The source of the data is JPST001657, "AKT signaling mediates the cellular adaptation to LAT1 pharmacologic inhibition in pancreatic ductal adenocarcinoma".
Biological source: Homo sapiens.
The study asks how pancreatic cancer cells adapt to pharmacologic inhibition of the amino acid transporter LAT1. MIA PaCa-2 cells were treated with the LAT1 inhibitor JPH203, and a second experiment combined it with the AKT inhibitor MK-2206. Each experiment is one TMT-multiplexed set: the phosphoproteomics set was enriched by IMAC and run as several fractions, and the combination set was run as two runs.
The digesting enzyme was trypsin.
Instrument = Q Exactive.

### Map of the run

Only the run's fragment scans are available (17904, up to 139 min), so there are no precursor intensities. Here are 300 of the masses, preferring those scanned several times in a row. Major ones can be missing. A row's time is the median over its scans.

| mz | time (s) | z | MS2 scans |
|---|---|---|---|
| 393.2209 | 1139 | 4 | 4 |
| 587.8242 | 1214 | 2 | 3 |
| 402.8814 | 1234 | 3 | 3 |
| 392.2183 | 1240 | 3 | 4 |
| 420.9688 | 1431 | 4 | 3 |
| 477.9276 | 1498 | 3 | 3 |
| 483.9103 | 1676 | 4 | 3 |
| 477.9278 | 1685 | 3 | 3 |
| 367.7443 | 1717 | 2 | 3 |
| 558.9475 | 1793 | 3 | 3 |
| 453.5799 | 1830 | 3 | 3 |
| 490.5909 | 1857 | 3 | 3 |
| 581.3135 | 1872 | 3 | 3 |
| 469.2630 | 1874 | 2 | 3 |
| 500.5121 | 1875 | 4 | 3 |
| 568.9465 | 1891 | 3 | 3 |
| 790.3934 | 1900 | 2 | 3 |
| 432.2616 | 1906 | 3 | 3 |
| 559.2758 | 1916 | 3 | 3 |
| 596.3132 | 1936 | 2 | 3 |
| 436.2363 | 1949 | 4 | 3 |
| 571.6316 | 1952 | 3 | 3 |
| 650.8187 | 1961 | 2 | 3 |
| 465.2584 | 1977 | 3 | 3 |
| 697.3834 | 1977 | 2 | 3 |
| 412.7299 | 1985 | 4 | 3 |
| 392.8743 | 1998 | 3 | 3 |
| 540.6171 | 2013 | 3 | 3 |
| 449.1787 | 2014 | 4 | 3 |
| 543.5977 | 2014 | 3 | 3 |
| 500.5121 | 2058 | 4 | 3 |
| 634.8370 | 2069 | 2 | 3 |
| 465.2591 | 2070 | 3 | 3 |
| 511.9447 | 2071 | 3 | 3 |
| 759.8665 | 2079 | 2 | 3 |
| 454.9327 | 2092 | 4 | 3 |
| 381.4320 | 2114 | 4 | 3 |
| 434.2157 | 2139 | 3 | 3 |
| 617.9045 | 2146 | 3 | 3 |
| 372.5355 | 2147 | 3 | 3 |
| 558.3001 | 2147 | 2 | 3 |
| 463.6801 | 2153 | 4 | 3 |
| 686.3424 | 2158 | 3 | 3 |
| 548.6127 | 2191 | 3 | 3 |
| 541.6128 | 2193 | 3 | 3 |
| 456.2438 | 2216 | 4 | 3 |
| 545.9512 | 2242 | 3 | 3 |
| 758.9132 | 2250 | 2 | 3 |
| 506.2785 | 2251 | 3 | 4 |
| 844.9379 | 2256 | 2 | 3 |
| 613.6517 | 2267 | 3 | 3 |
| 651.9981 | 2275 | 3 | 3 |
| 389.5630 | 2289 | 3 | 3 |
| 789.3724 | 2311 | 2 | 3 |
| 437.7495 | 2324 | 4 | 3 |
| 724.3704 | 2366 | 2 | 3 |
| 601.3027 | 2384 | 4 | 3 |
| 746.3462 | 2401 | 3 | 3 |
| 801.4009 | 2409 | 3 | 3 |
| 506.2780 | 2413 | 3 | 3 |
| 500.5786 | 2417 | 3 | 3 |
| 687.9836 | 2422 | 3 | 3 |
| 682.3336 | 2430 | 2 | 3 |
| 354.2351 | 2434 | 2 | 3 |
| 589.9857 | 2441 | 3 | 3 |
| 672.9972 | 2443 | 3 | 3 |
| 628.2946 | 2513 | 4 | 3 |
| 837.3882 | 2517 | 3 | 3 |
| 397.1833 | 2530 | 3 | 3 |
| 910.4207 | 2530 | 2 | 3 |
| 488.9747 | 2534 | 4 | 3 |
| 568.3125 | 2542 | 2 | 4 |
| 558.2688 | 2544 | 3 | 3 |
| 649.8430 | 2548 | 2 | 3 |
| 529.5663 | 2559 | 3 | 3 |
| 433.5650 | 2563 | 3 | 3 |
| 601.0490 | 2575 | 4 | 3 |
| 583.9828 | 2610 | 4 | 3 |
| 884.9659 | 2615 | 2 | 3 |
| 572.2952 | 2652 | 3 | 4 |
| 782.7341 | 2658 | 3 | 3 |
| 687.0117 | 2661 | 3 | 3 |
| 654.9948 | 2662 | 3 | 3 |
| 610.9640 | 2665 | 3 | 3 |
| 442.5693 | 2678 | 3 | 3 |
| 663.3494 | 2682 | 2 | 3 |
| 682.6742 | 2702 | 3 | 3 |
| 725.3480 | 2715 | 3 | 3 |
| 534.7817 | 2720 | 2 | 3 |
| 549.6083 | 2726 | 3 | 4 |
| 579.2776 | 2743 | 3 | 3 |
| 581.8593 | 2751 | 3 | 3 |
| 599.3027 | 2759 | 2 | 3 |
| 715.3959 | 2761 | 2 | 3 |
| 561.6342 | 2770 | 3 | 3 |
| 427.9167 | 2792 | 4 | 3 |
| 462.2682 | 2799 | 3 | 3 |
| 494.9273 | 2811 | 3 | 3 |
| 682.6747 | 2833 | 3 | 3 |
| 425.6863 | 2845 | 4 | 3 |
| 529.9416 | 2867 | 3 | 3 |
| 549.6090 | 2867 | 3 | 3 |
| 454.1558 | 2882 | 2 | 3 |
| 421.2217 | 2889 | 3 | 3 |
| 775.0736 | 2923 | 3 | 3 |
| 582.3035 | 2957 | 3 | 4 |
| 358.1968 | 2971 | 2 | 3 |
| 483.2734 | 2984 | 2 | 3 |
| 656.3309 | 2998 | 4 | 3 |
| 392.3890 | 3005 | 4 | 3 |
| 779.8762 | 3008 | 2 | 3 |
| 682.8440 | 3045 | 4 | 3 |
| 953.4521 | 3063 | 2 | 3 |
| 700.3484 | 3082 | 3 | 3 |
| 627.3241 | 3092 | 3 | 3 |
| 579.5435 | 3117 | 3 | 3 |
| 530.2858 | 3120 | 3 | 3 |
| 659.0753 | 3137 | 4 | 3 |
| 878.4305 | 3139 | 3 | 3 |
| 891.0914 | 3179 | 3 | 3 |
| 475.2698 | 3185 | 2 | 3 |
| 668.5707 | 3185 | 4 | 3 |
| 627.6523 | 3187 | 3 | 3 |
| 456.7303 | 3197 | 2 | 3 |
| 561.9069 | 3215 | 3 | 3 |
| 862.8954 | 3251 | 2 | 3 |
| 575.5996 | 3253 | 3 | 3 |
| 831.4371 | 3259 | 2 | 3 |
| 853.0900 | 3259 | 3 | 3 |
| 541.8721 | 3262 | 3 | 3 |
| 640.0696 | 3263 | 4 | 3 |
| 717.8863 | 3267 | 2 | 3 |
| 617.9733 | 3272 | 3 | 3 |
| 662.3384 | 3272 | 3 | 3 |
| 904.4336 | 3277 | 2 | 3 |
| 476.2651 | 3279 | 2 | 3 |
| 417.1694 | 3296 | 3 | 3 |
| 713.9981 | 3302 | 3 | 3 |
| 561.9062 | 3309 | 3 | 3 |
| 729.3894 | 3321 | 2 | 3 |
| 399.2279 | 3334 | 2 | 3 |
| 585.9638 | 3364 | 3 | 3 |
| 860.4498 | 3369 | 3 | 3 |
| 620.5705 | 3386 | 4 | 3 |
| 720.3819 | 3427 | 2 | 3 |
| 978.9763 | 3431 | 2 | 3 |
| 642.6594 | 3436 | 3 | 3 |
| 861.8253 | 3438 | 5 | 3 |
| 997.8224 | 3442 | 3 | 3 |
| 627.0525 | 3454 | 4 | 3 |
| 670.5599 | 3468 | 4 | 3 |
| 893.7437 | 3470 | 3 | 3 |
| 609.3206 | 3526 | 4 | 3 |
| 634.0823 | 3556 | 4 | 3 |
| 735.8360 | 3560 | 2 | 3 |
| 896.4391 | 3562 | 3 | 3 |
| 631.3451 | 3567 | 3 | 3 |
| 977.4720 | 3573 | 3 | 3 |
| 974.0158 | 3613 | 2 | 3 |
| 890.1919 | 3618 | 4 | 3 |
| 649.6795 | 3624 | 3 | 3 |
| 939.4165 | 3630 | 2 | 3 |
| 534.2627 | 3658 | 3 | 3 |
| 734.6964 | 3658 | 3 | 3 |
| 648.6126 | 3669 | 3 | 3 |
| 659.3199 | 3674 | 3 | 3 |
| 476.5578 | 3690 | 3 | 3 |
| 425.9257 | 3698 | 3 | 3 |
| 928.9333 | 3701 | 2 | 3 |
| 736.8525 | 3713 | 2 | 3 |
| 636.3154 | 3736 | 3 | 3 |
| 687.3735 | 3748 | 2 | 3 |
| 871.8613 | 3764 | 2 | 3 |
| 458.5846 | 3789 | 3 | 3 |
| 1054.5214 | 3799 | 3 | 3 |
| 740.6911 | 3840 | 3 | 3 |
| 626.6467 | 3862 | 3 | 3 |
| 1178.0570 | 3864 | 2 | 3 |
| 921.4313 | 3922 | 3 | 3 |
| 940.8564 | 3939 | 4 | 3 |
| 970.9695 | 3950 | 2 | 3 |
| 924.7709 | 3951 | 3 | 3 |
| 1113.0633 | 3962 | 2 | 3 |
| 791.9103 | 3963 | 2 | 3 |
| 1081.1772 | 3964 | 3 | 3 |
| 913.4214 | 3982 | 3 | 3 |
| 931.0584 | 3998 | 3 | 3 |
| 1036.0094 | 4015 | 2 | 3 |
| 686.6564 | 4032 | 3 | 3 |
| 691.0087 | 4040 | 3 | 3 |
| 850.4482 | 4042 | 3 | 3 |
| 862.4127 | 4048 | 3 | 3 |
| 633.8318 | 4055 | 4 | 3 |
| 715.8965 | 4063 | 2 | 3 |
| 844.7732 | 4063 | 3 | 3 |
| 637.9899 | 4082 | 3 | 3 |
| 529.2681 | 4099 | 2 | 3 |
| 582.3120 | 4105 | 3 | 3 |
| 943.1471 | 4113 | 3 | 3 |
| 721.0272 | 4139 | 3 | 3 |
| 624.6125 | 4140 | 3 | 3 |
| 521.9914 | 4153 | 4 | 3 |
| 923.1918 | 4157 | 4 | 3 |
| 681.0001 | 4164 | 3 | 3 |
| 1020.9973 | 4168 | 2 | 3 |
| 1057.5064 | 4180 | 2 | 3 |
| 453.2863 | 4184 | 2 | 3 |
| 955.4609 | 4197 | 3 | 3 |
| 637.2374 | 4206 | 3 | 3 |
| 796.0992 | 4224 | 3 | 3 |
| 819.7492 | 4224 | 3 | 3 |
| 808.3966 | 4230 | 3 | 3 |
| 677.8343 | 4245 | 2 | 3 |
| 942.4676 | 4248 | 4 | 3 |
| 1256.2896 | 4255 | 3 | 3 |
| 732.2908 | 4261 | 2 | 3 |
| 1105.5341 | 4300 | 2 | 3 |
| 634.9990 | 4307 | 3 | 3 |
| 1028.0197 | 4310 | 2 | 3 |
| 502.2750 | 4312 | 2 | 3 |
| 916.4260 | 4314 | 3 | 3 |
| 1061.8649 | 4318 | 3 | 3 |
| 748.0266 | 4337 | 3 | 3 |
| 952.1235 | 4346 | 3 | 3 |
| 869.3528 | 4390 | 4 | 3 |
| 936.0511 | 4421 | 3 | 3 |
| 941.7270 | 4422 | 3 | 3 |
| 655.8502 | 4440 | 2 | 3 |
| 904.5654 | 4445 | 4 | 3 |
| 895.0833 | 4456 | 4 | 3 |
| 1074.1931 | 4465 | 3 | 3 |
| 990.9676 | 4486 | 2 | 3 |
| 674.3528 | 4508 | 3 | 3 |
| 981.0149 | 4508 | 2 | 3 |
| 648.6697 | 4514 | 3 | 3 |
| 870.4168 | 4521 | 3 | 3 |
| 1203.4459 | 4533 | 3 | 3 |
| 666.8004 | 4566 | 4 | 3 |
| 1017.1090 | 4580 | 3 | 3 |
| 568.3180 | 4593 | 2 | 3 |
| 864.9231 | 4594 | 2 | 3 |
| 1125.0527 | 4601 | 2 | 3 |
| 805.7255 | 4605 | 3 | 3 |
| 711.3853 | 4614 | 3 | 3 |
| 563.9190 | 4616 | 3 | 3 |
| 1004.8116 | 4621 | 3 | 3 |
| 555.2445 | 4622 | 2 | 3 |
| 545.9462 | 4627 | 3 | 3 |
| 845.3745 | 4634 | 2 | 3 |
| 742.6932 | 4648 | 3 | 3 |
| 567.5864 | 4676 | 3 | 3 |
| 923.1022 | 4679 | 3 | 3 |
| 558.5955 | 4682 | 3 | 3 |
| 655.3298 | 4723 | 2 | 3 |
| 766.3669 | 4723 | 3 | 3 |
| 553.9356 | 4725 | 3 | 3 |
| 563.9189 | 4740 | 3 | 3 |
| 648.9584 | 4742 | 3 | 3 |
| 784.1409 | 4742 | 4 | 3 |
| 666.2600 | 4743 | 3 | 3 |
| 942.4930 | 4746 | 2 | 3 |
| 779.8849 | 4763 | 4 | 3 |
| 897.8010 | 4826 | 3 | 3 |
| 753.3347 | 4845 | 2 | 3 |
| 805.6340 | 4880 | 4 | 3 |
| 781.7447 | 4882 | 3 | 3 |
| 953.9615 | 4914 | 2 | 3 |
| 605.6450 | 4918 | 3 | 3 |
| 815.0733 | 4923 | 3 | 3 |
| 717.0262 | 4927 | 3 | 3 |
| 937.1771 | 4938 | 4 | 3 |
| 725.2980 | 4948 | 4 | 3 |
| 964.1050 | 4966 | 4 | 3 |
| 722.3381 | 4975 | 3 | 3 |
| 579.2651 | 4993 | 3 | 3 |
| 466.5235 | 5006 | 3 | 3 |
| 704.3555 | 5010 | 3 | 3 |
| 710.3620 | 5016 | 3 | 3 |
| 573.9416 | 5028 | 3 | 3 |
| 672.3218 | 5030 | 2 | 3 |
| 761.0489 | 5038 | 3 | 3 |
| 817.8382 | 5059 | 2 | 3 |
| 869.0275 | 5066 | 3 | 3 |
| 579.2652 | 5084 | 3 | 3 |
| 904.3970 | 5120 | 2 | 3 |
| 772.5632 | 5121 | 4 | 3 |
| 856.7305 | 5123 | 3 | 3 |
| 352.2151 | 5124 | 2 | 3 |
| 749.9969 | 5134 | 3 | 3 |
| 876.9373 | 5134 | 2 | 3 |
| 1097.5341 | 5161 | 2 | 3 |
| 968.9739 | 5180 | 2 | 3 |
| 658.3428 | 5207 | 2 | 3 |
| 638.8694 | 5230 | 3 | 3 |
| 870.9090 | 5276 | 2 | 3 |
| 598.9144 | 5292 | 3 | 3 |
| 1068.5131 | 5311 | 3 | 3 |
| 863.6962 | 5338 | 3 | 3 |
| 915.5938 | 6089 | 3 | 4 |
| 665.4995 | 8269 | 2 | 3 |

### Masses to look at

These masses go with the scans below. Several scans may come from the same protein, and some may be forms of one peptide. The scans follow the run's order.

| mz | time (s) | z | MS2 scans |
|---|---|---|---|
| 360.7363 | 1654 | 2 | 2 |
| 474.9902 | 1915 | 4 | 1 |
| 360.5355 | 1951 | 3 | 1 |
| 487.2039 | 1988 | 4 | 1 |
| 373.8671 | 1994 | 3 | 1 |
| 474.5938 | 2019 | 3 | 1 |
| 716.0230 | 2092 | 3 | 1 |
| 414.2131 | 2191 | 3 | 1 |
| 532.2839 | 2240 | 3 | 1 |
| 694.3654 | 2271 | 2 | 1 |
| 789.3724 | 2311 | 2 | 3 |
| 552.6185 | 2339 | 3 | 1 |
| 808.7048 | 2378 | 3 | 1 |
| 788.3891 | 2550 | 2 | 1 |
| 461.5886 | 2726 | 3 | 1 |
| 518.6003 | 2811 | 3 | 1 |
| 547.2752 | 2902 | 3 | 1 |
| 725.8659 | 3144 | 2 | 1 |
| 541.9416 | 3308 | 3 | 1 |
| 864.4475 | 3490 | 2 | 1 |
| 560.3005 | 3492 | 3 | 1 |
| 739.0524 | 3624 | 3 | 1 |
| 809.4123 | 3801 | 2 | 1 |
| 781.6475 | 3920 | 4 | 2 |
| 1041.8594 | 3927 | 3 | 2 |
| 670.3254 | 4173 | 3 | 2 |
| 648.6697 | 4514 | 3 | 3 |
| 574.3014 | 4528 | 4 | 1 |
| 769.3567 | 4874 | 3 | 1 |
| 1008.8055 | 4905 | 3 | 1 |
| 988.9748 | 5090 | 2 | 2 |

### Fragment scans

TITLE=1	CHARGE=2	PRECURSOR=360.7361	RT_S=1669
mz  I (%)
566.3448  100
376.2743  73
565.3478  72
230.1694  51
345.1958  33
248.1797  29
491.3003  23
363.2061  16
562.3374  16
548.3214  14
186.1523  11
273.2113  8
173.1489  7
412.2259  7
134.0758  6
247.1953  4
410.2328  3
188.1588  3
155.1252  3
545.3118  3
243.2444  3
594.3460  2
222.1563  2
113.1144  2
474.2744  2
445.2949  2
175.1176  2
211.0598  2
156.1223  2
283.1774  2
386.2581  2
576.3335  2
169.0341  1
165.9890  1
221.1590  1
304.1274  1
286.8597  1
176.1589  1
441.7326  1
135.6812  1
Labelled peaks: no ion series assigned
Best hit: unknown

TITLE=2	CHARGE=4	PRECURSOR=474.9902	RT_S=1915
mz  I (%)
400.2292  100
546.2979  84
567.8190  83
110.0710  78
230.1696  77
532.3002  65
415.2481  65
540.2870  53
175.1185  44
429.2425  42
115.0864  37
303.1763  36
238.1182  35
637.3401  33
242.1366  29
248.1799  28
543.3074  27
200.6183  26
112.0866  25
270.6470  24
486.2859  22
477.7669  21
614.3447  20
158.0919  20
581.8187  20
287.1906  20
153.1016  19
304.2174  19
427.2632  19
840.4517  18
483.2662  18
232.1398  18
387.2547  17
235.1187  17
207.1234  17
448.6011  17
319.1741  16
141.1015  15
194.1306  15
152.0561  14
Labelled peaks: 175.1185 is y1, 232.1398 is y2, 303.1763 is y3, 400.2292 is y4, 200.6183 is y4++, 287.1906 is b1, 415.2481 is b2, 486.2859 is b3, 543.3074 is b4, 614.3447 is b5, 429.2425 is b7++, 477.7669 is b8++, 546.2979 is b9++, 581.8187 is b10++, 158.0919 is y1-NH3, 483.2662 is y5-H3PO4, 242.1366 is y5-H3PO4++, 540.2870 is y6-H3PO4, 270.6470 is y6-H3PO4++, 637.3401 is y7-H3PO4, 319.1741 is y7-H3PO4++, 840.4517 is b7-NH3, 387.2547 is a2, 207.1234 is internal PH-CO, 235.1187 is internal PH, 110.0710 is imm. H, 112.0866 is imm. R-NH3, 230.1696 is tag ion
Best hit: (+229.16)-GQAGASRPHAPGT(+79.97)PAGR
Certainty: 99%
Lower-ranked matches: n/a

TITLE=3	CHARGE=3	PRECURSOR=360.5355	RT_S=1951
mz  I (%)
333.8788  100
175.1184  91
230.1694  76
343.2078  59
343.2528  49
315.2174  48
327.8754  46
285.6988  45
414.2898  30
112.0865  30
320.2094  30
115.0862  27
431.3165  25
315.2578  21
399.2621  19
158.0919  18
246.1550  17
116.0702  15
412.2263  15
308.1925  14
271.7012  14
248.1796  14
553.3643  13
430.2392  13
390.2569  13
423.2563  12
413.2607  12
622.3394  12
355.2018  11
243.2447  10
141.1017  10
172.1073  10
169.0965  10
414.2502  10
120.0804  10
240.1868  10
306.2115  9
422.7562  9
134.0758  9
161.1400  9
Labelled peaks: 175.1184 is y1, 246.1550 is y2, 343.2078 is y3, 172.1073 is y3++, 343.2528 is b1, 414.2898 is b2, 285.6988 is b3++, 158.0919 is y1-NH3, 412.2263 is y4-H3PO4, 553.3643 is b3-NH3, 320.2094 is b4-H3PO4++, 315.2578 is a1, 327.8754 is precursor-H3PO4+++, 141.1017 is internal PA-CO, 169.0965 is internal PA, 112.0865 is imm. R-NH3, 230.1694 is tag ion
Best hit: (+229.16)-LARS(+79.97)PAR
Certainty: 99%
Lower-ranked matches: n/a

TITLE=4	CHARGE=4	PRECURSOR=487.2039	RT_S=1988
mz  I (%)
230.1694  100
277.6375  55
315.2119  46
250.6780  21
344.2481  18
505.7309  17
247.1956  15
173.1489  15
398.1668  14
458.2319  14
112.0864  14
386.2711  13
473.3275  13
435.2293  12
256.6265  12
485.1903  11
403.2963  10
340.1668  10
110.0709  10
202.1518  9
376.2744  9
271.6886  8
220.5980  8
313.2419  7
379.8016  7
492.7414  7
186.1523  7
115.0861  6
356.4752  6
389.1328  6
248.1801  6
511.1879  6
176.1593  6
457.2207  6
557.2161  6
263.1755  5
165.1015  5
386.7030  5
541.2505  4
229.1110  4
Labelled peaks: no ion series assigned
Best hit: unidentified

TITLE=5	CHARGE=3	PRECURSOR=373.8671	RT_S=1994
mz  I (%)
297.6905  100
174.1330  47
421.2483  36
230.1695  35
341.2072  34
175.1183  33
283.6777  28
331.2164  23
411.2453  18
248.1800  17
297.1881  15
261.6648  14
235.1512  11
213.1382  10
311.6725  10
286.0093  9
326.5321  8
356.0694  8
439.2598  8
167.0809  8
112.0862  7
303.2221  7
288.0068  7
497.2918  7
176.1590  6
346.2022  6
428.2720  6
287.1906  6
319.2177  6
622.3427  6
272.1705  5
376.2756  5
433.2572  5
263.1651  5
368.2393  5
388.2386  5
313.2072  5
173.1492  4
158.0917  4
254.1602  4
Labelled peaks: 175.1183 is y1, 331.2164 is y2, 428.2720 is y3, 263.1651 is y4++, 158.0917 is y1-NH3, 313.2072 is y2-H2O, 411.2453 is y3-NH3, 346.2022 is y6-H2O++, 497.2918 is b3-H3PO4, 341.2072 is precursor-H3PO4+++, 112.0862 is imm. R-NH3, 230.1695 is tag ion
Best hit: (+229.16)-T(+79.97)PSPPRR
Certainty: 70%
Lower-ranked matches: (+229.16)-TPS(+79.97)PPRR, 15%; (+229.16)-SPT(+79.97)PRPR, 10%

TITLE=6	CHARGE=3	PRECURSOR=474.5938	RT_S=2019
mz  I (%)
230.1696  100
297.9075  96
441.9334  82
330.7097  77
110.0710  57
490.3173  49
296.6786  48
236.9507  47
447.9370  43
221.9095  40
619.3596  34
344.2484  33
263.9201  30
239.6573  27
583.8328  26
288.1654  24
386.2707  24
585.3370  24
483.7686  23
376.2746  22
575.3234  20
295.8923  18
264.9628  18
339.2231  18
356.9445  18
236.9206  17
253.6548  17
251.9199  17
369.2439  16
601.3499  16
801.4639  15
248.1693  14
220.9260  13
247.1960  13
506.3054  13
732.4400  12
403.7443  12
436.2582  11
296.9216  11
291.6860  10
Labelled peaks: 376.2746 is y1, 490.3173 is y2, 619.3596 is y3, 732.4400 is y4, 386.2707 is b1, 601.3499 is y3-H2O, 801.4639 is y5-H3PO4, 506.3054 is b2-NH3, 253.6548 is b2-NH3++, 296.6786 is b3-H3PO4++, 441.9334 is precursor-H3PO4+++, 110.0710 is imm. H, 230.1696 is tag ion
Best hit: (+229.16)-RHS(+79.97)LENK(+229.16)
Certainty: 99%
Lower-ranked matches: n/a

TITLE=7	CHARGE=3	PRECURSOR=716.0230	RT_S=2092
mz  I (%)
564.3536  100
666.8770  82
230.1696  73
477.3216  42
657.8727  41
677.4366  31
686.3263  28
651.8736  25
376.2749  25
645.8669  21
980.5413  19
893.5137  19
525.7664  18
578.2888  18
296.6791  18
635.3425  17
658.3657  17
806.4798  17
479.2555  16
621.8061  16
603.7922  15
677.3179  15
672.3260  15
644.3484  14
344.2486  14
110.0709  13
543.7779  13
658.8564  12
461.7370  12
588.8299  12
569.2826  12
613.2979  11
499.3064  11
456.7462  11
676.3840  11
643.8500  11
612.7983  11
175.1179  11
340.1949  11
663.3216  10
Labelled peaks: 376.2749 is y1, 477.3216 is y2, 564.3536 is y3, 677.4366 is y4, 806.4798 is y5, 893.5137 is y6, 980.5413 is y7, 296.6791 is b3-H3PO4++, 340.1949 is b4-H3PO4++, 578.2888 is b9-H3PO4++, 621.8061 is b10-H3PO4++, 686.3263 is b11-H3PO4++, 110.0709 is imm. H, 230.1696 is tag ion
Best hit: (+229.16)-RHS(+79.97)SSSSQSSEISTK(+229.16)
Certainty: 90%
Lower-ranked matches: (+229.16)-RHSS(+79.97)SSSQSSEISTK(+229.16), 10%
Too few site-determining ions to place the modification firmly.

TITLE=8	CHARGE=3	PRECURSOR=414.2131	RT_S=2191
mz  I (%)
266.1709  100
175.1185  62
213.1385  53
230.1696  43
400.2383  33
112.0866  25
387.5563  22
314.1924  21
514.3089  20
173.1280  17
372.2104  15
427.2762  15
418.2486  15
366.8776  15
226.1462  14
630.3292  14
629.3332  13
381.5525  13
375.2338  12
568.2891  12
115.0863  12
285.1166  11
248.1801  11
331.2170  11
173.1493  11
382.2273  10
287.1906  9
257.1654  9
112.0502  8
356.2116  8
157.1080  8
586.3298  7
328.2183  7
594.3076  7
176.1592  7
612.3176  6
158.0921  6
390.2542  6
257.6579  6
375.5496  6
Labelled peaks: 175.1185 is y1, 266.1709 is y4++, 372.2104 is y6++, 331.2170 is b1, 157.1080 is y1-H2O, 158.0921 is y1-NH3, 314.1924 is y2-NH3, 427.2762 is y3-NH3, 514.3089 is y4-NH3, 257.1654 is y4-H2O++, 257.6579 is y4-NH3++, 629.3332 is y5-NH3, 400.2383 is b2-H3PO4, 612.3176 is b4-H3PO4, 381.5525 is precursor-H3PO4+++, 112.0866 is imm. R-NH3, 230.1696 is tag ion
Best hit: (+229.16)-TS(+79.97)PDSLRR
Certainty: 80%
Lower-ranked matches: (+229.16)-T(+79.97)SPDSLRR, 20%
Too few site-determining ions to place the modification firmly.

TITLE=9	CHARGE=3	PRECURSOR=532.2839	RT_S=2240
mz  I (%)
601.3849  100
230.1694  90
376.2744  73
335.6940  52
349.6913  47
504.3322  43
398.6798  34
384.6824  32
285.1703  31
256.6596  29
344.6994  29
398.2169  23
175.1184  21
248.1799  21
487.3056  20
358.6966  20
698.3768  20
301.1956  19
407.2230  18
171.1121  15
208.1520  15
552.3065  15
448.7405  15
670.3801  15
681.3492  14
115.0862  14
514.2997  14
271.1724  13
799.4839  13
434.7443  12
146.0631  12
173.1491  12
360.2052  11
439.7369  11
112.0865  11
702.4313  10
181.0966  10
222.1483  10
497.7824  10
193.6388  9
Labelled peaks: 376.2744 is y1, 504.3322 is y2, 601.3849 is y3, 301.1956 is y3++, 702.4313 is y4, 799.4839 is y5, 193.6388 is b1++, 222.1483 is b2++, 398.6798 is b5++, 487.3056 is y2-NH3, 256.6596 is b3-H3PO4++, 285.1703 is b4-H3PO4++, 698.3768 is b5-H3PO4, 349.6913 is b5-H3PO4++, 398.2169 is b6-H3PO4++, 448.7405 is b7-H3PO4++, 112.0865 is imm. R-NH3, 230.1694 is tag ion
Best hit: (+229.16)-RGS(+79.97)GEPTPQK(+229.16)
Certainty: 99%
Lower-ranked matches: n/a

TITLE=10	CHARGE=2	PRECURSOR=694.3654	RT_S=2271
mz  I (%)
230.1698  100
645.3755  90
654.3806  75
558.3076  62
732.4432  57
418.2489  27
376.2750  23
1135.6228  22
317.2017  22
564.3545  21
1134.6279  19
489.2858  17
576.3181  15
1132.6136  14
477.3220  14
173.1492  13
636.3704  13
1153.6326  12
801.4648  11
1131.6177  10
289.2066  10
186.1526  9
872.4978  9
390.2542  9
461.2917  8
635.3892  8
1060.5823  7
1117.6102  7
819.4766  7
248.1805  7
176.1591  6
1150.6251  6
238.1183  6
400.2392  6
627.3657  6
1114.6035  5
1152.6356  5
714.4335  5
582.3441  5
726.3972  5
Labelled peaks: 376.2750 is y1, 477.3220 is y2, 564.3545 is y3, 635.3892 is y4, 732.4432 is y5, 317.2017 is b1, 418.2489 is b2, 489.2858 is b3, 714.4335 is y5-H2O, 801.4648 is y6-H3PO4, 872.4978 is y7-H3PO4, 400.2392 is b2-H2O, 558.3076 is b4-H3PO4, 726.3972 is b6-H3PO4, 289.2066 is a1, 390.2542 is a2, 461.2917 is a3, 645.3755 is precursor-H3PO4++, 230.1698 is tag ion
Best hit: (+229.16)-STAS(+79.97)PASTK(+229.16)
Certainty: 99%
Lower-ranked matches: n/a

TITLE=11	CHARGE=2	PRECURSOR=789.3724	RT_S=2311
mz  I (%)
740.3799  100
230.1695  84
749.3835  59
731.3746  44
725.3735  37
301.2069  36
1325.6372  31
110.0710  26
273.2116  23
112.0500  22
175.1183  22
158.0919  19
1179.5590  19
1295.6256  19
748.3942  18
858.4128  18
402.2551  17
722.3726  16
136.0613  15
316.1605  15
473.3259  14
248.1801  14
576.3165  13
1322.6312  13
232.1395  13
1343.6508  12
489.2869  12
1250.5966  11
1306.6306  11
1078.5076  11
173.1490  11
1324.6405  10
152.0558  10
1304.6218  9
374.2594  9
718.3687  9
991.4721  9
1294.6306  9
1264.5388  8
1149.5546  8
Labelled peaks: 175.1183 is y1, 232.1395 is y2, 748.3942 is y8, 301.2069 is b1, 402.2551 is b2, 489.2869 is b3, 576.3165 is b4, 158.0919 is y1-NH3, 316.1605 is y3-NH3, 731.3746 is y8-NH3, 991.4721 is y11-H3PO4, 1078.5076 is y12-H3PO4, 1179.5590 is y13-H3PO4, 273.2116 is a1, 374.2594 is a2, 740.3799 is precursor-H3PO4++, 230.1695 is tag ion
Best hit: (+229.16)-ATSSSS(+79.97)GSLSATGR
Certainty: 50%
Lower-ranked matches: (+229.16)-ATSSS(+79.97)SGSLSATGR, 45%
Too few site-determining ions to place the modification firmly.

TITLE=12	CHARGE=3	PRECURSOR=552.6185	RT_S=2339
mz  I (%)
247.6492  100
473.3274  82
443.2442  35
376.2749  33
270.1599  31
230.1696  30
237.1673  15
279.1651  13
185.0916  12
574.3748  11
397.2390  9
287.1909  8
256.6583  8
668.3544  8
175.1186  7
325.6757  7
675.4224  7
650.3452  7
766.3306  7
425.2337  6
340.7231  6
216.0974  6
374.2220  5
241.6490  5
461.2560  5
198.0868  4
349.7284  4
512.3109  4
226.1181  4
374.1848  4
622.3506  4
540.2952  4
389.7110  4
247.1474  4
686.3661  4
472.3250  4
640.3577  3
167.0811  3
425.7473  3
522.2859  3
Labelled peaks: no ion series assigned
Best hit: no confident match

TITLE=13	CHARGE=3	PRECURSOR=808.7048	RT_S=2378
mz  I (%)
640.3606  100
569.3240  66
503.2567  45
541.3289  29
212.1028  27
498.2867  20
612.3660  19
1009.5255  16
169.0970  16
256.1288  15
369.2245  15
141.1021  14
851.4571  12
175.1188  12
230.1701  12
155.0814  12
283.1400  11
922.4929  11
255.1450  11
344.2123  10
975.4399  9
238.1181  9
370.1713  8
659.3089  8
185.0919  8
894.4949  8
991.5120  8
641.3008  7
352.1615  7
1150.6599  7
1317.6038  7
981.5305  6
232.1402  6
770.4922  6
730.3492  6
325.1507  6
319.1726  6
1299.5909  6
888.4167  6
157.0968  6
Labelled peaks: 175.1188 is y1, 232.1402 is y2, 319.1726 is y3, 503.2567 is y5, 344.2123 is b2, 498.2867 is b4, 569.3240 is b5, 640.3606 is b6, 851.4571 is b9, 922.4929 is b10, 1009.5255 is b11, 659.3089 is y7-H3PO4, 730.3492 is y8-H3PO4, 888.4167 is y10-H3PO4, 975.4399 is y11-H3PO4, 1317.6038 is y15-H3PO4, 991.5120 is b11-H2O, 541.3289 is a5, 612.3660 is a6, 894.4949 is a10, 981.5305 is a11, 141.1021 is internal AP-CO, 155.0814 is internal GP, 157.0968 is internal SP-CO, 169.0970 is internal AP, 185.0919 is internal SP, 212.1028 is internal GPG, 238.1181 is internal ASP-H2O, 256.1288 is internal ASP, 283.1400 is internal GPGA, 370.1713 is internal PGGAS, 230.1701 is tag ion
Best hit: (+229.16)-GGPGAAPGGASPASSSSAASS(+79.97)PSSGR
Certainty: 85%
Lower-ranked matches: (+229.16)-GGPGAAPGGASPASSSSAAS(+79.97)SPSSGR, 15%
Too few site-determining ions to place the modification firmly.

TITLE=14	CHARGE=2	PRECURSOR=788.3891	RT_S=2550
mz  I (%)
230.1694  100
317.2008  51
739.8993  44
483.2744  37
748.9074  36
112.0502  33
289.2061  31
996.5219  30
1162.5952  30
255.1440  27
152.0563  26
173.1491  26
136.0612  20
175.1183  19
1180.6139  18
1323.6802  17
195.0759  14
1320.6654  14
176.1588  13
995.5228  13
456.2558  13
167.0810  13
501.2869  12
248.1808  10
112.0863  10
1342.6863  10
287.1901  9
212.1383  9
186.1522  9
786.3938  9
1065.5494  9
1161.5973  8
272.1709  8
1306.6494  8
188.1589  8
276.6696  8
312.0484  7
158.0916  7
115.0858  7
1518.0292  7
Labelled peaks: 175.1183 is y1, 272.1709 is y2, 456.2558 is y4, 995.5228 is y9, 317.2008 is b1, 158.0916 is y1-NH3, 255.1440 is y2-NH3, 1161.5973 is y11-H3PO4, 483.2744 is b3-H3PO4, 289.2061 is a1, 112.0863 is imm. R-NH3, 230.1694 is tag ion
Best hit: (+229.16)-SPS(+79.97)PISNQPSPR
Certainty: 80%
Lower-ranked matches: (+229.16)-SPSPIS(+79.97)NQPSPR, 5%
Too few site-determining ions to place the modification firmly.

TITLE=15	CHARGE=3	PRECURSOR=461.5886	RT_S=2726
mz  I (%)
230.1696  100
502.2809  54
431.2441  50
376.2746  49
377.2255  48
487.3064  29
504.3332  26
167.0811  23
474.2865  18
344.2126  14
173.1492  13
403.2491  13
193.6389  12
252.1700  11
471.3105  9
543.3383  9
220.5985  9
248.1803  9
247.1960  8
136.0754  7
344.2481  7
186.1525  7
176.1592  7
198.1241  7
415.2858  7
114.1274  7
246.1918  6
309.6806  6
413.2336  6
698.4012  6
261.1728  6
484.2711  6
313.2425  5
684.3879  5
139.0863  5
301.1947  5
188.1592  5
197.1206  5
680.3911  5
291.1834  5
Labelled peaks: 376.2746 is y1, 504.3332 is y2, 301.1947 is y3++, 344.2126 is b1, 431.2441 is b2, 502.2809 is b3, 487.3064 is y2-NH3, 413.2336 is b2-H2O, 484.2711 is b3-H2O, 684.3879 is b5-H3PO4, 403.2491 is a2, 474.2865 is a3, 230.1696 is tag ion
Best hit: (+229.16)-NSAIS(+79.97)PQK(+229.16)
Certainty: 99%
Lower-ranked matches: n/a

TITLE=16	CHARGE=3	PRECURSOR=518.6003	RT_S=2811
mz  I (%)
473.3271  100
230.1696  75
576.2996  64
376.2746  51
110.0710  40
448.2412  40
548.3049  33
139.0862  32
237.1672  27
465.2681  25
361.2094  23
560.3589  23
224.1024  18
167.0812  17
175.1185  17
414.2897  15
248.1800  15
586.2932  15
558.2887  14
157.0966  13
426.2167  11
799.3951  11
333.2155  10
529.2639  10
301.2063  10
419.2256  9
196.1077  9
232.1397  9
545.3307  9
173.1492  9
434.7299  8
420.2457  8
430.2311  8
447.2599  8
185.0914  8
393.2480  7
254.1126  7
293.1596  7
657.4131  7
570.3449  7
Labelled peaks: 376.2746 is y1, 473.3271 is y2, 237.1672 is y2++, 560.3589 is y3, 657.4131 is y4, 361.2094 is b1, 448.2412 is b2, 576.2996 is b3, 430.2311 is b2-H2O, 558.2887 is b3-H2O, 799.3951 is b6-H3PO4, 333.2155 is a1, 420.2457 is a2, 548.3049 is a3, 157.0966 is internal PS-CO, 167.0812 is internal PS-H2O, 185.0914 is internal PS, 230.1696 is tag ion
Best hit: (+229.16)-MSQPGS(+79.97)PSPK(+229.16)
Certainty: 99%
Lower-ranked matches: n/a

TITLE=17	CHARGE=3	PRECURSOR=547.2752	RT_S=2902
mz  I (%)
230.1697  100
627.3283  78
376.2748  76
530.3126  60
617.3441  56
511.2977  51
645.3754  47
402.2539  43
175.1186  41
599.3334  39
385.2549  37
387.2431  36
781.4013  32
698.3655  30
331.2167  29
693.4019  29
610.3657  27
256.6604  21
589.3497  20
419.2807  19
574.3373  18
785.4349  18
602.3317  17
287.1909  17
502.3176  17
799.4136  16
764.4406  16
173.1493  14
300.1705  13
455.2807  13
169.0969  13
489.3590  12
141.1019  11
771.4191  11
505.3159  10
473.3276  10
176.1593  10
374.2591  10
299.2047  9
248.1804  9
Labelled peaks: 175.1186 is y1, 385.2549 is y3, 331.2167 is b1, 402.2539 is b2, 530.3126 is b3, 617.3441 is b4, 785.4349 is b6, 511.2977 is y5-H3PO4, 610.3657 is y6-H3PO4, 599.3334 is b4-H2O, 374.2591 is a2, 502.3176 is a3, 589.3497 is a4, 230.1697 is tag ion
Best hit: (+229.16)-TAQSPAM(+15.99)VGS(+79.97)PIR
Certainty: 99%
Lower-ranked matches: n/a

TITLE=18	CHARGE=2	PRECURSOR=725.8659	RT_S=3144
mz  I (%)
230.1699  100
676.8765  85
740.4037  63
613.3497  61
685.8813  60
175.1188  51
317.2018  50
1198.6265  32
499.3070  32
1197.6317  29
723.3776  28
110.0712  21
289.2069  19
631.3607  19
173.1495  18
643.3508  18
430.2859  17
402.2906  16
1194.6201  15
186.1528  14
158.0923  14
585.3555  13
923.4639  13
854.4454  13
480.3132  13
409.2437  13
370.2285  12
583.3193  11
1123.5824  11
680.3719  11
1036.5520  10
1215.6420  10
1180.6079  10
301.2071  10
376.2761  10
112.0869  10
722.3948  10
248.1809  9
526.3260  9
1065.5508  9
Labelled peaks: 175.1188 is y1, 643.3508 is y6, 740.4037 is y7, 854.4454 is y8, 317.2018 is b1, 430.2859 is b2, 158.0923 is y1-NH3, 722.3948 is y7-H2O, 723.3776 is y7-NH3, 923.4639 is y9-H3PO4, 1036.5520 is y10-H3PO4, 499.3070 is b3-H3PO4, 613.3497 is b4-H3PO4, 1065.5508 is b9-H3PO4, 289.2069 is a1, 402.2906 is a2, 676.8765 is precursor-H3PO4++, 112.0869 is imm. R-NH3, 230.1699 is tag ion
Best hit: (+229.16)-SIS(+79.97)NPPGSNLR
Certainty: 99%
Lower-ranked matches: n/a

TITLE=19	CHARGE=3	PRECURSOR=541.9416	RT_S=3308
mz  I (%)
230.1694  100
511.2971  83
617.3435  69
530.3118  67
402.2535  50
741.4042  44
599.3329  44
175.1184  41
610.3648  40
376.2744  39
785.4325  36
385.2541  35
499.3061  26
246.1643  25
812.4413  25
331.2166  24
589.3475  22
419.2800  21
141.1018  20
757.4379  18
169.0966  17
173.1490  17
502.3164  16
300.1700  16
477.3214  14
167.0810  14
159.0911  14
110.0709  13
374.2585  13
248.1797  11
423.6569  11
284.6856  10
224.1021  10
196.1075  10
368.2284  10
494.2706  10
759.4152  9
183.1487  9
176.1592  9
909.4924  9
Compared with scan 17, the neutral mass is about 16.00 Da lighter. Shared peaks include that scan's b1, b2, b3, b4, b6, y1 and y3.
Labelled peaks: 175.1184 is y1, 385.2541 is y3, 331.2166 is b1, 402.2535 is b2, 530.3118 is b3, 617.3435 is b4, 785.4325 is b6, 368.2284 is y3-NH3, 511.2971 is y5-H3PO4, 610.3648 is y6-H3PO4, 741.4042 is y7-H3PO4, 812.4413 is y8-H3PO4, 909.4924 is y9-H3PO4, 599.3329 is b4-H2O, 374.2585 is a2, 502.3164 is a3, 589.3475 is a4, 757.4379 is a6, 141.1018 is internal PA-CO, 169.0966 is internal PA, 230.1694 is tag ion
Best hit: (+229.16)-TAQSPAMVGS(+79.97)PIR
Certainty: 99%
Lower-ranked matches: n/a

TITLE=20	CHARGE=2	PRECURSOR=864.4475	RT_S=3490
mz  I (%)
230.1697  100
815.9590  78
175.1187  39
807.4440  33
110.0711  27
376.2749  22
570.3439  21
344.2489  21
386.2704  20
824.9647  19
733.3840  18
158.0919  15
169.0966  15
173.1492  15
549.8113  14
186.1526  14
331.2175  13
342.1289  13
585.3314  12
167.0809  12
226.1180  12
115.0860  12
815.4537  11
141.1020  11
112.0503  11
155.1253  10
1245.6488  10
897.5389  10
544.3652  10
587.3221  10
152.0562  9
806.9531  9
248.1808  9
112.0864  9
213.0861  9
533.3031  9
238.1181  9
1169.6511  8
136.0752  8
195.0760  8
Labelled peaks: 175.1187 is y1, 533.3031 is y5, 733.3840 is y7, 386.2704 is b1, 158.0919 is y1-NH3, 897.5389 is b6-H3PO4, 815.4537 is precursor-H3PO4++, 112.0864 is imm. R-NH3, 230.1697 is tag ion
Best hit: (+229.16)-RLLS(+79.97)TDAEAVSTR
Certainty: 45%
Lower-ranked matches: (+229.16)-RLLST(+79.97)DAEAVSTR, 45%
Too few site-determining ions to place the modification firmly.

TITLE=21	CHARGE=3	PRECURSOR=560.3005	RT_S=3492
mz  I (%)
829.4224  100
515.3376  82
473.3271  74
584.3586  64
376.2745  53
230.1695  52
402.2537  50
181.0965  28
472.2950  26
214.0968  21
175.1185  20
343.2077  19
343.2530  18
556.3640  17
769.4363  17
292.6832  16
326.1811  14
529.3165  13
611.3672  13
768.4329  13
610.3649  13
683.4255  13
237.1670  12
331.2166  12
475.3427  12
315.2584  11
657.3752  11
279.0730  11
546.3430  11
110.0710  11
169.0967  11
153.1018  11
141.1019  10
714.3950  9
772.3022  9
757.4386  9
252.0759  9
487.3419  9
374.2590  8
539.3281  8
Labelled peaks: 376.2745 is y1, 473.3271 is y2, 237.1670 is y2++, 343.2530 is b1, 472.2950 is b2, 529.3165 is b3, 657.3752 is b4, 714.3950 is b5, 829.4224 is b6, 556.3640 is y3-H3PO4, 315.2584 is a1, 230.1695 is tag ion
Best hit: (+229.16)-LEGQGDVPT(+79.97)PK(+229.16)
Certainty: 99%
Lower-ranked matches: n/a

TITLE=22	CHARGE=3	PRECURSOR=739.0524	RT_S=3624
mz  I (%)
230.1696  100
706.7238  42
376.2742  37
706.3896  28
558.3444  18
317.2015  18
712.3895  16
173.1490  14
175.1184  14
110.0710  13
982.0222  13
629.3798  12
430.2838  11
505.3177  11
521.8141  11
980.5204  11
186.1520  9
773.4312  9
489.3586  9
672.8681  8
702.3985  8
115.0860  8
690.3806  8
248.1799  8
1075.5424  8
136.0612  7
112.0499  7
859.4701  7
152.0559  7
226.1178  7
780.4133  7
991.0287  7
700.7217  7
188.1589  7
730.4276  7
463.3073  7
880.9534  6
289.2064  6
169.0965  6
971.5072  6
Labelled peaks: 376.2742 is y1, 505.3177 is y2, 317.2015 is b1, 430.2838 is b2, 558.3444 is b3, 629.3798 is b4, 730.4276 is b5, 859.4701 is b6, 1075.5424 is b8, 672.8681 is b10++, 702.3985 is y4-H3PO4, 773.4312 is y5-H3PO4, 521.8141 is y7-H3PO4++, 780.4133 is y12-H3PO4++, 289.2064 is a1, 706.3896 is precursor-H3PO4+++, 230.1696 is tag ion, 706.7238 is precursor-H3PO4+++ M+1
Best hit: (+229.16)-SLQATESELRAS(+79.97)QEK(+229.16)
Certainty: 99%
Lower-ranked matches: n/a

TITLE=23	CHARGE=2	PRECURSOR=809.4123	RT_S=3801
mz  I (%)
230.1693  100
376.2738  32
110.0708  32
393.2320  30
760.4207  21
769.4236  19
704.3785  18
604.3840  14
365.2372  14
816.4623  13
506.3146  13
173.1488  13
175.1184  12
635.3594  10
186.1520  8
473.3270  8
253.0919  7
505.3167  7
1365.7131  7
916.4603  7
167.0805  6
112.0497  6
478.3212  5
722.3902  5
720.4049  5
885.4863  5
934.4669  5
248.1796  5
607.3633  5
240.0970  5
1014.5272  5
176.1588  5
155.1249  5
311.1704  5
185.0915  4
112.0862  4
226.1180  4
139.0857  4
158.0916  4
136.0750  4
Labelled peaks: 376.2738 is y1, 505.3167 is y2, 604.3840 is y3, 816.4623 is y5, 393.2320 is b1, 506.3146 is b2, 635.3594 is b3, 885.4863 is y6-H3PO4, 1014.5272 is y7-H3PO4, 704.3785 is b4-H3PO4, 916.4603 is b6-H3PO4, 365.2372 is a1, 478.3212 is a2, 607.3633 is a3, 760.4207 is precursor-H3PO4++, 136.0750 is imm. Y, 230.1693 is tag ion
Best hit: (+229.16)-YIES(+79.97)PDVEK(+229.16)
Certainty: 99%
Lower-ranked matches: n/a

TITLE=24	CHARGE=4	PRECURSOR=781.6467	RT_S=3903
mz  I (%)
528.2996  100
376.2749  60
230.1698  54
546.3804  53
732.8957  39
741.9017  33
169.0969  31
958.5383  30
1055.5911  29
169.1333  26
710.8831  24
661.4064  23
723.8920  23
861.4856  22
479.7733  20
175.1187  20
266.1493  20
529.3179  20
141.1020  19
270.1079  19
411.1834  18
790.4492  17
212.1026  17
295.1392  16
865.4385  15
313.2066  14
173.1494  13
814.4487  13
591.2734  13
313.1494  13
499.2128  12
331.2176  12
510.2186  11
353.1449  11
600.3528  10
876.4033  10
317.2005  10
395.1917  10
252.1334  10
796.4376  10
Labelled peaks: 376.2749 is y1, 546.3804 is y3, 661.4064 is y4, 790.4492 is y5, 861.4856 is y6, 958.5383 is y7, 479.7733 is y7++, 1055.5911 is y8, 528.2996 is y8++, 411.1834 is b1, 591.2734 is b3-H2O, 796.4376 is b6-H3PO4, 876.4033 is b6-H2O, 141.1020 is internal PA-CO, 169.0969 is internal PA, 212.1026 is internal PN, 266.1493 is internal PAP, 270.1079 is internal PGD, 295.1392 is internal PNT-H2O, 313.1494 is internal PNT, 395.1917 is internal PPAE, 499.2128 is internal PGDTQ, 510.2186 is internal PPAED, 230.1698 is tag ion
Best hit: (+229.16)-T(+79.97)PTPSTPGDTQPNTPAPVPPAEDGIK(+229.16)
Certainty: 20%
Lower-ranked matches: (+229.16)-TPTPST(+79.97)PGDTQPNTPAPVPPAEDGIK(+229.16), 20%; (+229.16)-TPTPSTPGDTQPNT(+79.97)PAPVPPAEDGIK(+229.16), 15%; (+229.16)-TPTPS(+79.97)TPGDTQPNTPAPVPPAEDGIK(+229.16), 15%
Too few site-determining ions to place the modification firmly.

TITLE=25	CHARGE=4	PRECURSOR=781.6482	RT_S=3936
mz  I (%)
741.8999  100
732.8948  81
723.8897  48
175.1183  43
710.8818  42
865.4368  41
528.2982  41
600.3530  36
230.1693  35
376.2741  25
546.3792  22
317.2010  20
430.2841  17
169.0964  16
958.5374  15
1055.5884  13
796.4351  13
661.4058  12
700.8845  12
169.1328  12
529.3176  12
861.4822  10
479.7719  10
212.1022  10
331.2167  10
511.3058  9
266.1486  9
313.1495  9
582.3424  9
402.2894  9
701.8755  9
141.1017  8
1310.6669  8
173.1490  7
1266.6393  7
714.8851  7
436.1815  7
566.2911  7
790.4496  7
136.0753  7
Labelled peaks: 376.2741 is y1, 546.3792 is y3, 661.4058 is y4, 790.4496 is y5, 861.4822 is y6, 958.5374 is y7, 479.7719 is y7++, 1055.5884 is y8, 528.2982 is y8++, 331.2167 is b1, 529.3176 is b3, 511.3058 is b3-H2O, 796.4351 is b6-H3PO4, 266.1486 is internal PAP, 313.1495 is internal PNT, 230.1693 is tag ion
Best hit: (+229.16)-TPTPST(+79.97)PGDTQPNTPAPVPPAEDGIK(+229.16)
Certainty: 40%
Lower-ranked matches: (+229.16)-TPTPS(+79.97)TPGDTQPNTPAPVPPAEDGIK(+229.16), 35%; (+229.16)-TPT(+79.97)PSTPGDTQPNTPAPVPPAEDGIK(+229.16), 10%
Too few site-determining ions to place the modification firmly.

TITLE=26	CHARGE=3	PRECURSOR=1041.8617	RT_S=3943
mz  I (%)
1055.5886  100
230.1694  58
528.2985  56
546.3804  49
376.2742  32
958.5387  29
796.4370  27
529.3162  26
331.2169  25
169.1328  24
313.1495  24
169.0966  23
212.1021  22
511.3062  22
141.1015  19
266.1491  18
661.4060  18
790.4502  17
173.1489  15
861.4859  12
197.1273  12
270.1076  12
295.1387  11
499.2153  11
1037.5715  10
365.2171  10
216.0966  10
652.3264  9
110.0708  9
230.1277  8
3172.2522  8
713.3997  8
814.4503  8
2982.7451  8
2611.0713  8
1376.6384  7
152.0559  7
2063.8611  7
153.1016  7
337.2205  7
Labelled peaks: 376.2742 is y1, 546.3804 is y3, 661.4060 is y4, 790.4502 is y5, 861.4859 is y6, 958.5387 is y7, 1055.5886 is y8, 528.2985 is y8++, 331.2169 is b1, 529.3162 is b3, 713.3997 is b5, 814.4503 is b6, 1037.5715 is y8-H2O, 511.3062 is b3-H2O, 796.4370 is b6-H2O, 141.1015 is internal PA-CO, 169.0966 is internal PA, 169.1328 is internal PV-CO, 197.1273 is internal PV, 212.1021 is internal PN, 216.0966 is internal NT, 266.1491 is internal PAP, 270.1076 is internal PGD, 295.1387 is internal PNT-H2O, 313.1495 is internal PNT, 365.2171 is internal PAPV, 230.1694 is tag ion
Best hit: (+229.16)-TPTPSTPGDT(+79.97)QPNTPAPVPPAEDGIK(+229.16)
Certainty: 45%
Lower-ranked matches: (+229.16)-TPTPSTPGDTQPNT(+79.97)PAPVPPAEDGIK(+229.16), 35%; (+229.16)-TPTPST(+79.97)PGDTQPNTPAPVPPAEDGIK(+229.16), 10%
Too few site-determining ions to place the modification firmly.

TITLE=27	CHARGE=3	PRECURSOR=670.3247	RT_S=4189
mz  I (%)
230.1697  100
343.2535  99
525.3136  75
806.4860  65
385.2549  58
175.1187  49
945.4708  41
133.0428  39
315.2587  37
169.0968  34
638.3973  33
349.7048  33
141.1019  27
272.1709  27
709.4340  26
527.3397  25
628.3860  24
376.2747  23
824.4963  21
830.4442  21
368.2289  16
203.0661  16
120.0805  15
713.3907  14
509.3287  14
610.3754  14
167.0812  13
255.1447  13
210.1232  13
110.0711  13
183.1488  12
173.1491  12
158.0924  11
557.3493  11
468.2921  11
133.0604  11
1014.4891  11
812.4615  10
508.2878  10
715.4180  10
Labelled peaks: 175.1187 is y1, 385.2549 is y3, 343.2535 is b1, 527.3397 is b3, 628.3860 is b4, 715.4180 is b5, 830.4442 is b6, 945.4708 is b7, 158.0924 is y1-NH3, 368.2289 is y3-NH3, 468.2921 is y4-H3PO4, 525.3136 is y5-H3PO4, 638.3973 is y6-H3PO4, 709.4340 is y7-H3PO4, 806.4860 is y8-H3PO4, 509.3287 is b3-H2O, 610.3754 is b4-H2O, 315.2587 is a1, 141.1019 is internal PA-CO, 169.0968 is internal PA, 203.0661 is internal SD, 133.0428 is imm. C(cam), 230.1697 is tag ion
Best hit: (+229.16)-LPSTSDDC(+57.02)PAIGT(+79.97)PLR
Certainty: 99%
Lower-ranked matches: n/a

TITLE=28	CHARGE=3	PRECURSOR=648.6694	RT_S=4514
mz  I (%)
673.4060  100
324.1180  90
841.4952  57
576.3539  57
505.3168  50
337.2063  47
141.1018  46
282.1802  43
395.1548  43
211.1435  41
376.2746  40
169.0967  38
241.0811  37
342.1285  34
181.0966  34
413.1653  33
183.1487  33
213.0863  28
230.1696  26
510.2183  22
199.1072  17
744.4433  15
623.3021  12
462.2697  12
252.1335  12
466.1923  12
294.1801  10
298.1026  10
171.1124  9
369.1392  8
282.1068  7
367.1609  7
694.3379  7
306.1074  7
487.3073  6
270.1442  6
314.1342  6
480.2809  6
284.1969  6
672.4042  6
Labelled peaks: 376.2746 is y1, 505.3168 is y2, 576.3539 is y3, 673.4060 is y4, 337.2063 is y4++, 744.4433 is y5, 841.4952 is y6, 487.3073 is y2-H2O, 241.0811 is b2-H3PO4, 342.1285 is b3-H3PO4, 413.1653 is b4-H3PO4, 510.2183 is b5-H3PO4, 623.3021 is b6-H3PO4, 694.3379 is b7-H3PO4, 141.1018 is internal AP-CO, 169.0967 is internal AP, 171.1124 is internal PT-CO, 181.0966 is internal PT-H2O, 183.1487 is internal PL-CO, 199.1072 is internal PT, 211.1435 is internal PL, 252.1335 is internal TAP-H2O, 270.1442 is internal TAP, 282.1802 is internal APL, 480.2809 is internal PLAPT, 230.1696 is tag ion
Best hit: (+42.01)-S(+79.97)ETAPLAPTIPAPAEK(+229.16)
Certainty: 65%
Lower-ranked matches: (+42.01)-SET(+79.97)APLAPTIPAPAEK(+229.16), 30%
Too few site-determining ions to place the modification firmly.

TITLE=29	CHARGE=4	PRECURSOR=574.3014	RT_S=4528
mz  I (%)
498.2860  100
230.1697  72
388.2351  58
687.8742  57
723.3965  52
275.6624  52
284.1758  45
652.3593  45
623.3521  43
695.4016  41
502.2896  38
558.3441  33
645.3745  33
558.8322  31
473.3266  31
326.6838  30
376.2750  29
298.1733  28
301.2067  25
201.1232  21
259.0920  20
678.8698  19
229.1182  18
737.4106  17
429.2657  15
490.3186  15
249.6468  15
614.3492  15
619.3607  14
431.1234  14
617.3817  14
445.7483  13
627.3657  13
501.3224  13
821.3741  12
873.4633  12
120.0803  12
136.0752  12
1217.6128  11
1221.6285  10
Labelled peaks: 376.2750 is y1, 490.3186 is y2, 619.3607 is y3, 388.2351 is y4++, 445.7483 is y5++, 502.2896 is y6++, 558.8322 is y7++, 623.3521 is y8++, 687.8742 is y9++, 737.4106 is y10++, 301.2067 is b1, 429.2657 is b2, 821.3741 is b6, 873.4633 is y5-NH3, 614.3492 is y8-H2O++, 678.8698 is y9-H2O++, 498.2860 is b3-H3PO4, 652.3593 is b5-H3PO4, 723.3965 is b6-H3PO4, 201.1232 is internal VE-CO, 229.1182 is internal VE, 259.0920 is internal EE, 230.1697 is tag ion
Best hit: (+229.16)-AQS(+79.97)PGAVEEILDRENK(+229.16)
Certainty: 99%
Lower-ranked matches: n/a

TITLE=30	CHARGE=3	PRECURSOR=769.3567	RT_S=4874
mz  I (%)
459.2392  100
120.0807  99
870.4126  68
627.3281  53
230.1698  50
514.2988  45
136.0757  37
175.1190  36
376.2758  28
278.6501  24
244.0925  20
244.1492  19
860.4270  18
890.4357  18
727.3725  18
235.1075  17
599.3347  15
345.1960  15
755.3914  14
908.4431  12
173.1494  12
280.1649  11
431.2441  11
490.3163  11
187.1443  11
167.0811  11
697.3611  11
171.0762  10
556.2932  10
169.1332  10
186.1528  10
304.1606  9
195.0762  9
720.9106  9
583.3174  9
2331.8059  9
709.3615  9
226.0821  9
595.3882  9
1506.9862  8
Labelled peaks: 175.1190 is y1, 304.1606 is y2, 514.2988 is y4, 345.1960 is b1, 459.2392 is b2, 556.2932 is b3, 627.3281 is b4, 755.3914 is b5, 870.4126 is b6, 583.3174 is y5-H3PO4, 727.3725 is y7-H3PO4, 890.4357 is y8-H3PO4, 431.2441 is a2, 599.3347 is a4, 235.1075 is internal FS, 244.0925 is internal QD, 120.0807 is imm. F, 136.0757 is imm. Y, 230.1698 is tag ion
Best hit: (+229.16)-DNPAQDFSTLYGSS(+79.97)PLER
Certainty: 90%
Lower-ranked matches: n/a

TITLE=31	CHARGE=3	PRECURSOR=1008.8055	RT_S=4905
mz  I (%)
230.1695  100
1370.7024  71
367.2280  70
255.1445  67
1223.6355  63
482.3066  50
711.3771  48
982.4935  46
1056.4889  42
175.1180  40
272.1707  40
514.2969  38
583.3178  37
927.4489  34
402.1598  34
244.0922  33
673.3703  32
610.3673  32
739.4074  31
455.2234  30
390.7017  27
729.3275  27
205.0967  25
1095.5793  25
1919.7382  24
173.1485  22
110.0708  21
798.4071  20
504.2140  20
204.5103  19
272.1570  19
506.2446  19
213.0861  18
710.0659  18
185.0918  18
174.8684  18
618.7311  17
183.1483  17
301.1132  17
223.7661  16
Labelled peaks: 175.1180 is y1, 272.1707 is y2, 482.3066 is y4, 610.3673 is y5, 739.4074 is y6, 982.4935 is y8, 1095.5793 is y9, 1223.6355 is y11, 1370.7024 is y12, 367.2280 is b1, 514.2969 is b2, 255.1445 is y2-NH3, 583.3178 is b3-H2O, 711.3771 is b4-H2O, 798.4071 is b5-H3PO4, 927.4489 is b6-H3PO4, 504.2140 is b6-H2O++, 1056.4889 is b7-H3PO4, 729.3275 is b11-H3PO4++, 205.0967 is internal FG, 244.0922 is internal NE, 301.1132 is internal GNE, 402.1598 is internal ETGN, 110.0708 is imm. H, 230.1695 is tag ion
Best hit: (+229.16)-HFSQS(+79.97)EETGNEVFGALNEEQPLPR
Certainty: 55%
Lower-ranked matches: (+229.16)-HFS(+79.97)QSEETGNEVFGALNEEQPLPR, 35%; (+229.16)-HFSQSEET(+79.97)GNEVFGALNEEQPLPR, 10%
Too few site-determining ions to place the modification firmly.

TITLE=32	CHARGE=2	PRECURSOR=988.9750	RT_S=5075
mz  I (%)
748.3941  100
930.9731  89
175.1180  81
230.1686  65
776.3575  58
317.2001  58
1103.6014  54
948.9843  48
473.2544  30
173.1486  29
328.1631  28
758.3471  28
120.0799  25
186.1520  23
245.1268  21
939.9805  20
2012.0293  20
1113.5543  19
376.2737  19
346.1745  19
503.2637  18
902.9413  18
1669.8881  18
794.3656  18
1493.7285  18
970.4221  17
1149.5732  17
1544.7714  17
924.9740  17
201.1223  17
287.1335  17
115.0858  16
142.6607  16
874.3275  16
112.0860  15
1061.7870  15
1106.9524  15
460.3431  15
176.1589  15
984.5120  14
Labelled peaks: 175.1180 is y1, 748.3941 is y6, 1103.6014 is y9, 1493.7285 is y13, 317.2001 is b1, 874.3275 is b6, 287.1335 is y2-NH3, 473.2544 is b3-H3PO4, 776.3575 is b6-H3PO4, 939.9805 is precursor-H3PO4++, 201.1223 is internal TV, 245.1268 is internal PF, 328.1631 is internal PFT-H2O, 346.1745 is internal PFT, 112.0860 is imm. R-NH3, 120.0799 is imm. F, 230.1686 is tag ion
Best hit: (+229.16)-SS(+79.97)STSDILEPFTVER
Certainty: 60%
Lower-ranked matches: (+229.16)-SSS(+79.97)TSDILEPFTVER, 15%; (+229.16)-SSST(+79.97)SDILEPFTVER, 5%
Too few site-determining ions to place the modification firmly.

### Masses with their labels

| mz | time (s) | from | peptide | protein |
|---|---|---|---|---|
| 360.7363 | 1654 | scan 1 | not assigned | - |
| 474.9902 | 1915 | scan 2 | (+229.16)-GQAGASRPHAPGT(+79.97)PAGR | a variant or close relative of DDX54 |
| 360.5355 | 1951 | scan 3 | (+229.16)-LARS(+79.97)PAR | CAMSAP3 (or a close relative) |
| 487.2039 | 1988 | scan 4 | not assigned | - |
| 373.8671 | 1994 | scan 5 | (+229.16)-T(+79.97)PSPPRR (site uncertain) | CROCC |
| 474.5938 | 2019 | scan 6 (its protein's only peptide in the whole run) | (+229.16)-RHS(+79.97)LENK(+229.16) | CIT (rests on one peptide) |
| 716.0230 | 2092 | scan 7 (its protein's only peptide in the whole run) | (+229.16)-RHS(+79.97)SSSSQSSEISTK(+229.16) (site uncertain) | ITGB1BP1 (rests on one peptide) |
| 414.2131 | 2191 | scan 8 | (+229.16)-TS(+79.97)PDSLRR (site uncertain) | SRSF8 |
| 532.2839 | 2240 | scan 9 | (+229.16)-RGS(+79.97)GEPTPQK(+229.16) | PCNX3 |
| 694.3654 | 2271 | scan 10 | (+229.16)-STAS(+79.97)PASTK(+229.16) | ZMYND8 |
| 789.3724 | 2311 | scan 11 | (+229.16)-ATSSSS(+79.97)GSLSATGR (site uncertain) | LMNB2 |
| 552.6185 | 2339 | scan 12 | not assigned | - |
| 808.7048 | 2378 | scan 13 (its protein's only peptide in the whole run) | (+229.16)-GGPGAAPGGASPASSSSAASS(+79.97)PSSGR (site uncertain) | KLF16 (rests on one peptide) |
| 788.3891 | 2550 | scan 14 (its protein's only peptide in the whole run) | (+229.16)-SPS(+79.97)PISNQPSPR (site uncertain) | TAB3 (rests on one peptide) |
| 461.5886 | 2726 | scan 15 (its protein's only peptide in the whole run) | (+229.16)-NSAIS(+79.97)PQK(+229.16) | ZNF644 (rests on one peptide) |
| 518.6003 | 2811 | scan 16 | (+229.16)-MSQPGS(+79.97)PSPK(+229.16) | CHD4 |
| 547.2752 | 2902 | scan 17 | (+229.16)-TAQSPAM(+15.99)VGS(+79.97)PIR | TAF3 |
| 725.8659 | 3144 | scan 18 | (+229.16)-SIS(+79.97)NPPGSNLR | WNK1 |
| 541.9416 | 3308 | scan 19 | (+229.16)-TAQSPAMVGS(+79.97)PIR | TAF3 |
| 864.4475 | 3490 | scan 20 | (+229.16)-RLLS(+79.97)TDAEAVSTR (site uncertain) | TAF7 |
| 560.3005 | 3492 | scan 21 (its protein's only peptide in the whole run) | (+229.16)-LEGQGDVPT(+79.97)PK(+229.16) | SUGT1 (rests on one peptide) |
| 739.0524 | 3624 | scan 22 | (+229.16)-SLQATESELRAS(+79.97)QEK(+229.16) | CROCC |
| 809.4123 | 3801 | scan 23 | (+229.16)-YIES(+79.97)PDVEK(+229.16) | TAF7 |
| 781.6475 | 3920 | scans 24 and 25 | (+229.16)-TPTPST(+79.97)PGDTQPNTPAPVPPAEDGIK(+229.16) (site uncertain) | CHD4 |
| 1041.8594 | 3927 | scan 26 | (+229.16)-TPTPSTPGDT(+79.97)QPNTPAPVPPAEDGIK(+229.16) (site uncertain) | CHD4 |
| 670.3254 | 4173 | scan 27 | (+229.16)-LPSTSDDC(+57.02)PAIGT(+79.97)PLR | MED1 |
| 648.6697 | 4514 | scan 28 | (+42.01)-S(+79.97)ETAPLAPTIPAPAEK(+229.16) (site uncertain) | H1-3 |
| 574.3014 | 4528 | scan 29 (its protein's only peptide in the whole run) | (+229.16)-AQS(+79.97)PGAVEEILDRENK(+229.16) | BET1L (rests on one peptide) |
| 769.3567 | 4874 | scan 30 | (+229.16)-DNPAQDFSTLYGSS(+79.97)PLER | MED1 |
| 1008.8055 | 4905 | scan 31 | (+229.16)-HFSQS(+79.97)EETGNEVFGALNEEQPLPR (site uncertain) | RALGAPA1 |
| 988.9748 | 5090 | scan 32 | (+229.16)-SS(+79.97)STSDILEPFTVER (site uncertain) | RALGAPA1 |

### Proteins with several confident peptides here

- Scans 5 and 22: 2 peptides of Rootletin (CROCC, Q5TZA2). These scans cover residues 492-498 and 1608-1622 of its 2017 residues.
- Scans 16, 25 and 26: 2 peptides of Chromodomain-helicase-DNA-binding protein 4 (CHD4, Q14839). These scans cover residues 1530-1565 of its 1912 residues. Scan 24 may belong here too.
- Scans 20 and 23: 2 peptides of Transcription initiation factor TFIID subunit 7 (TAF7, Q15545). These scans cover residues 156-164 and 168-180 of its 349 residues.
- Scans 27 and 30: 2 peptides of Mediator of RNA polymerase II transcription subunit 1 (MED1, Q15648). These scans cover residues 651-668 and 793-808 of its 1581 residues.
- Scans 31 and 32: 2 peptides of Ral GTPase-activating protein subunit alpha-1 (RALGAPA1, Q6GYQ0). These scans cover residues 771-809 of its 2036 residues.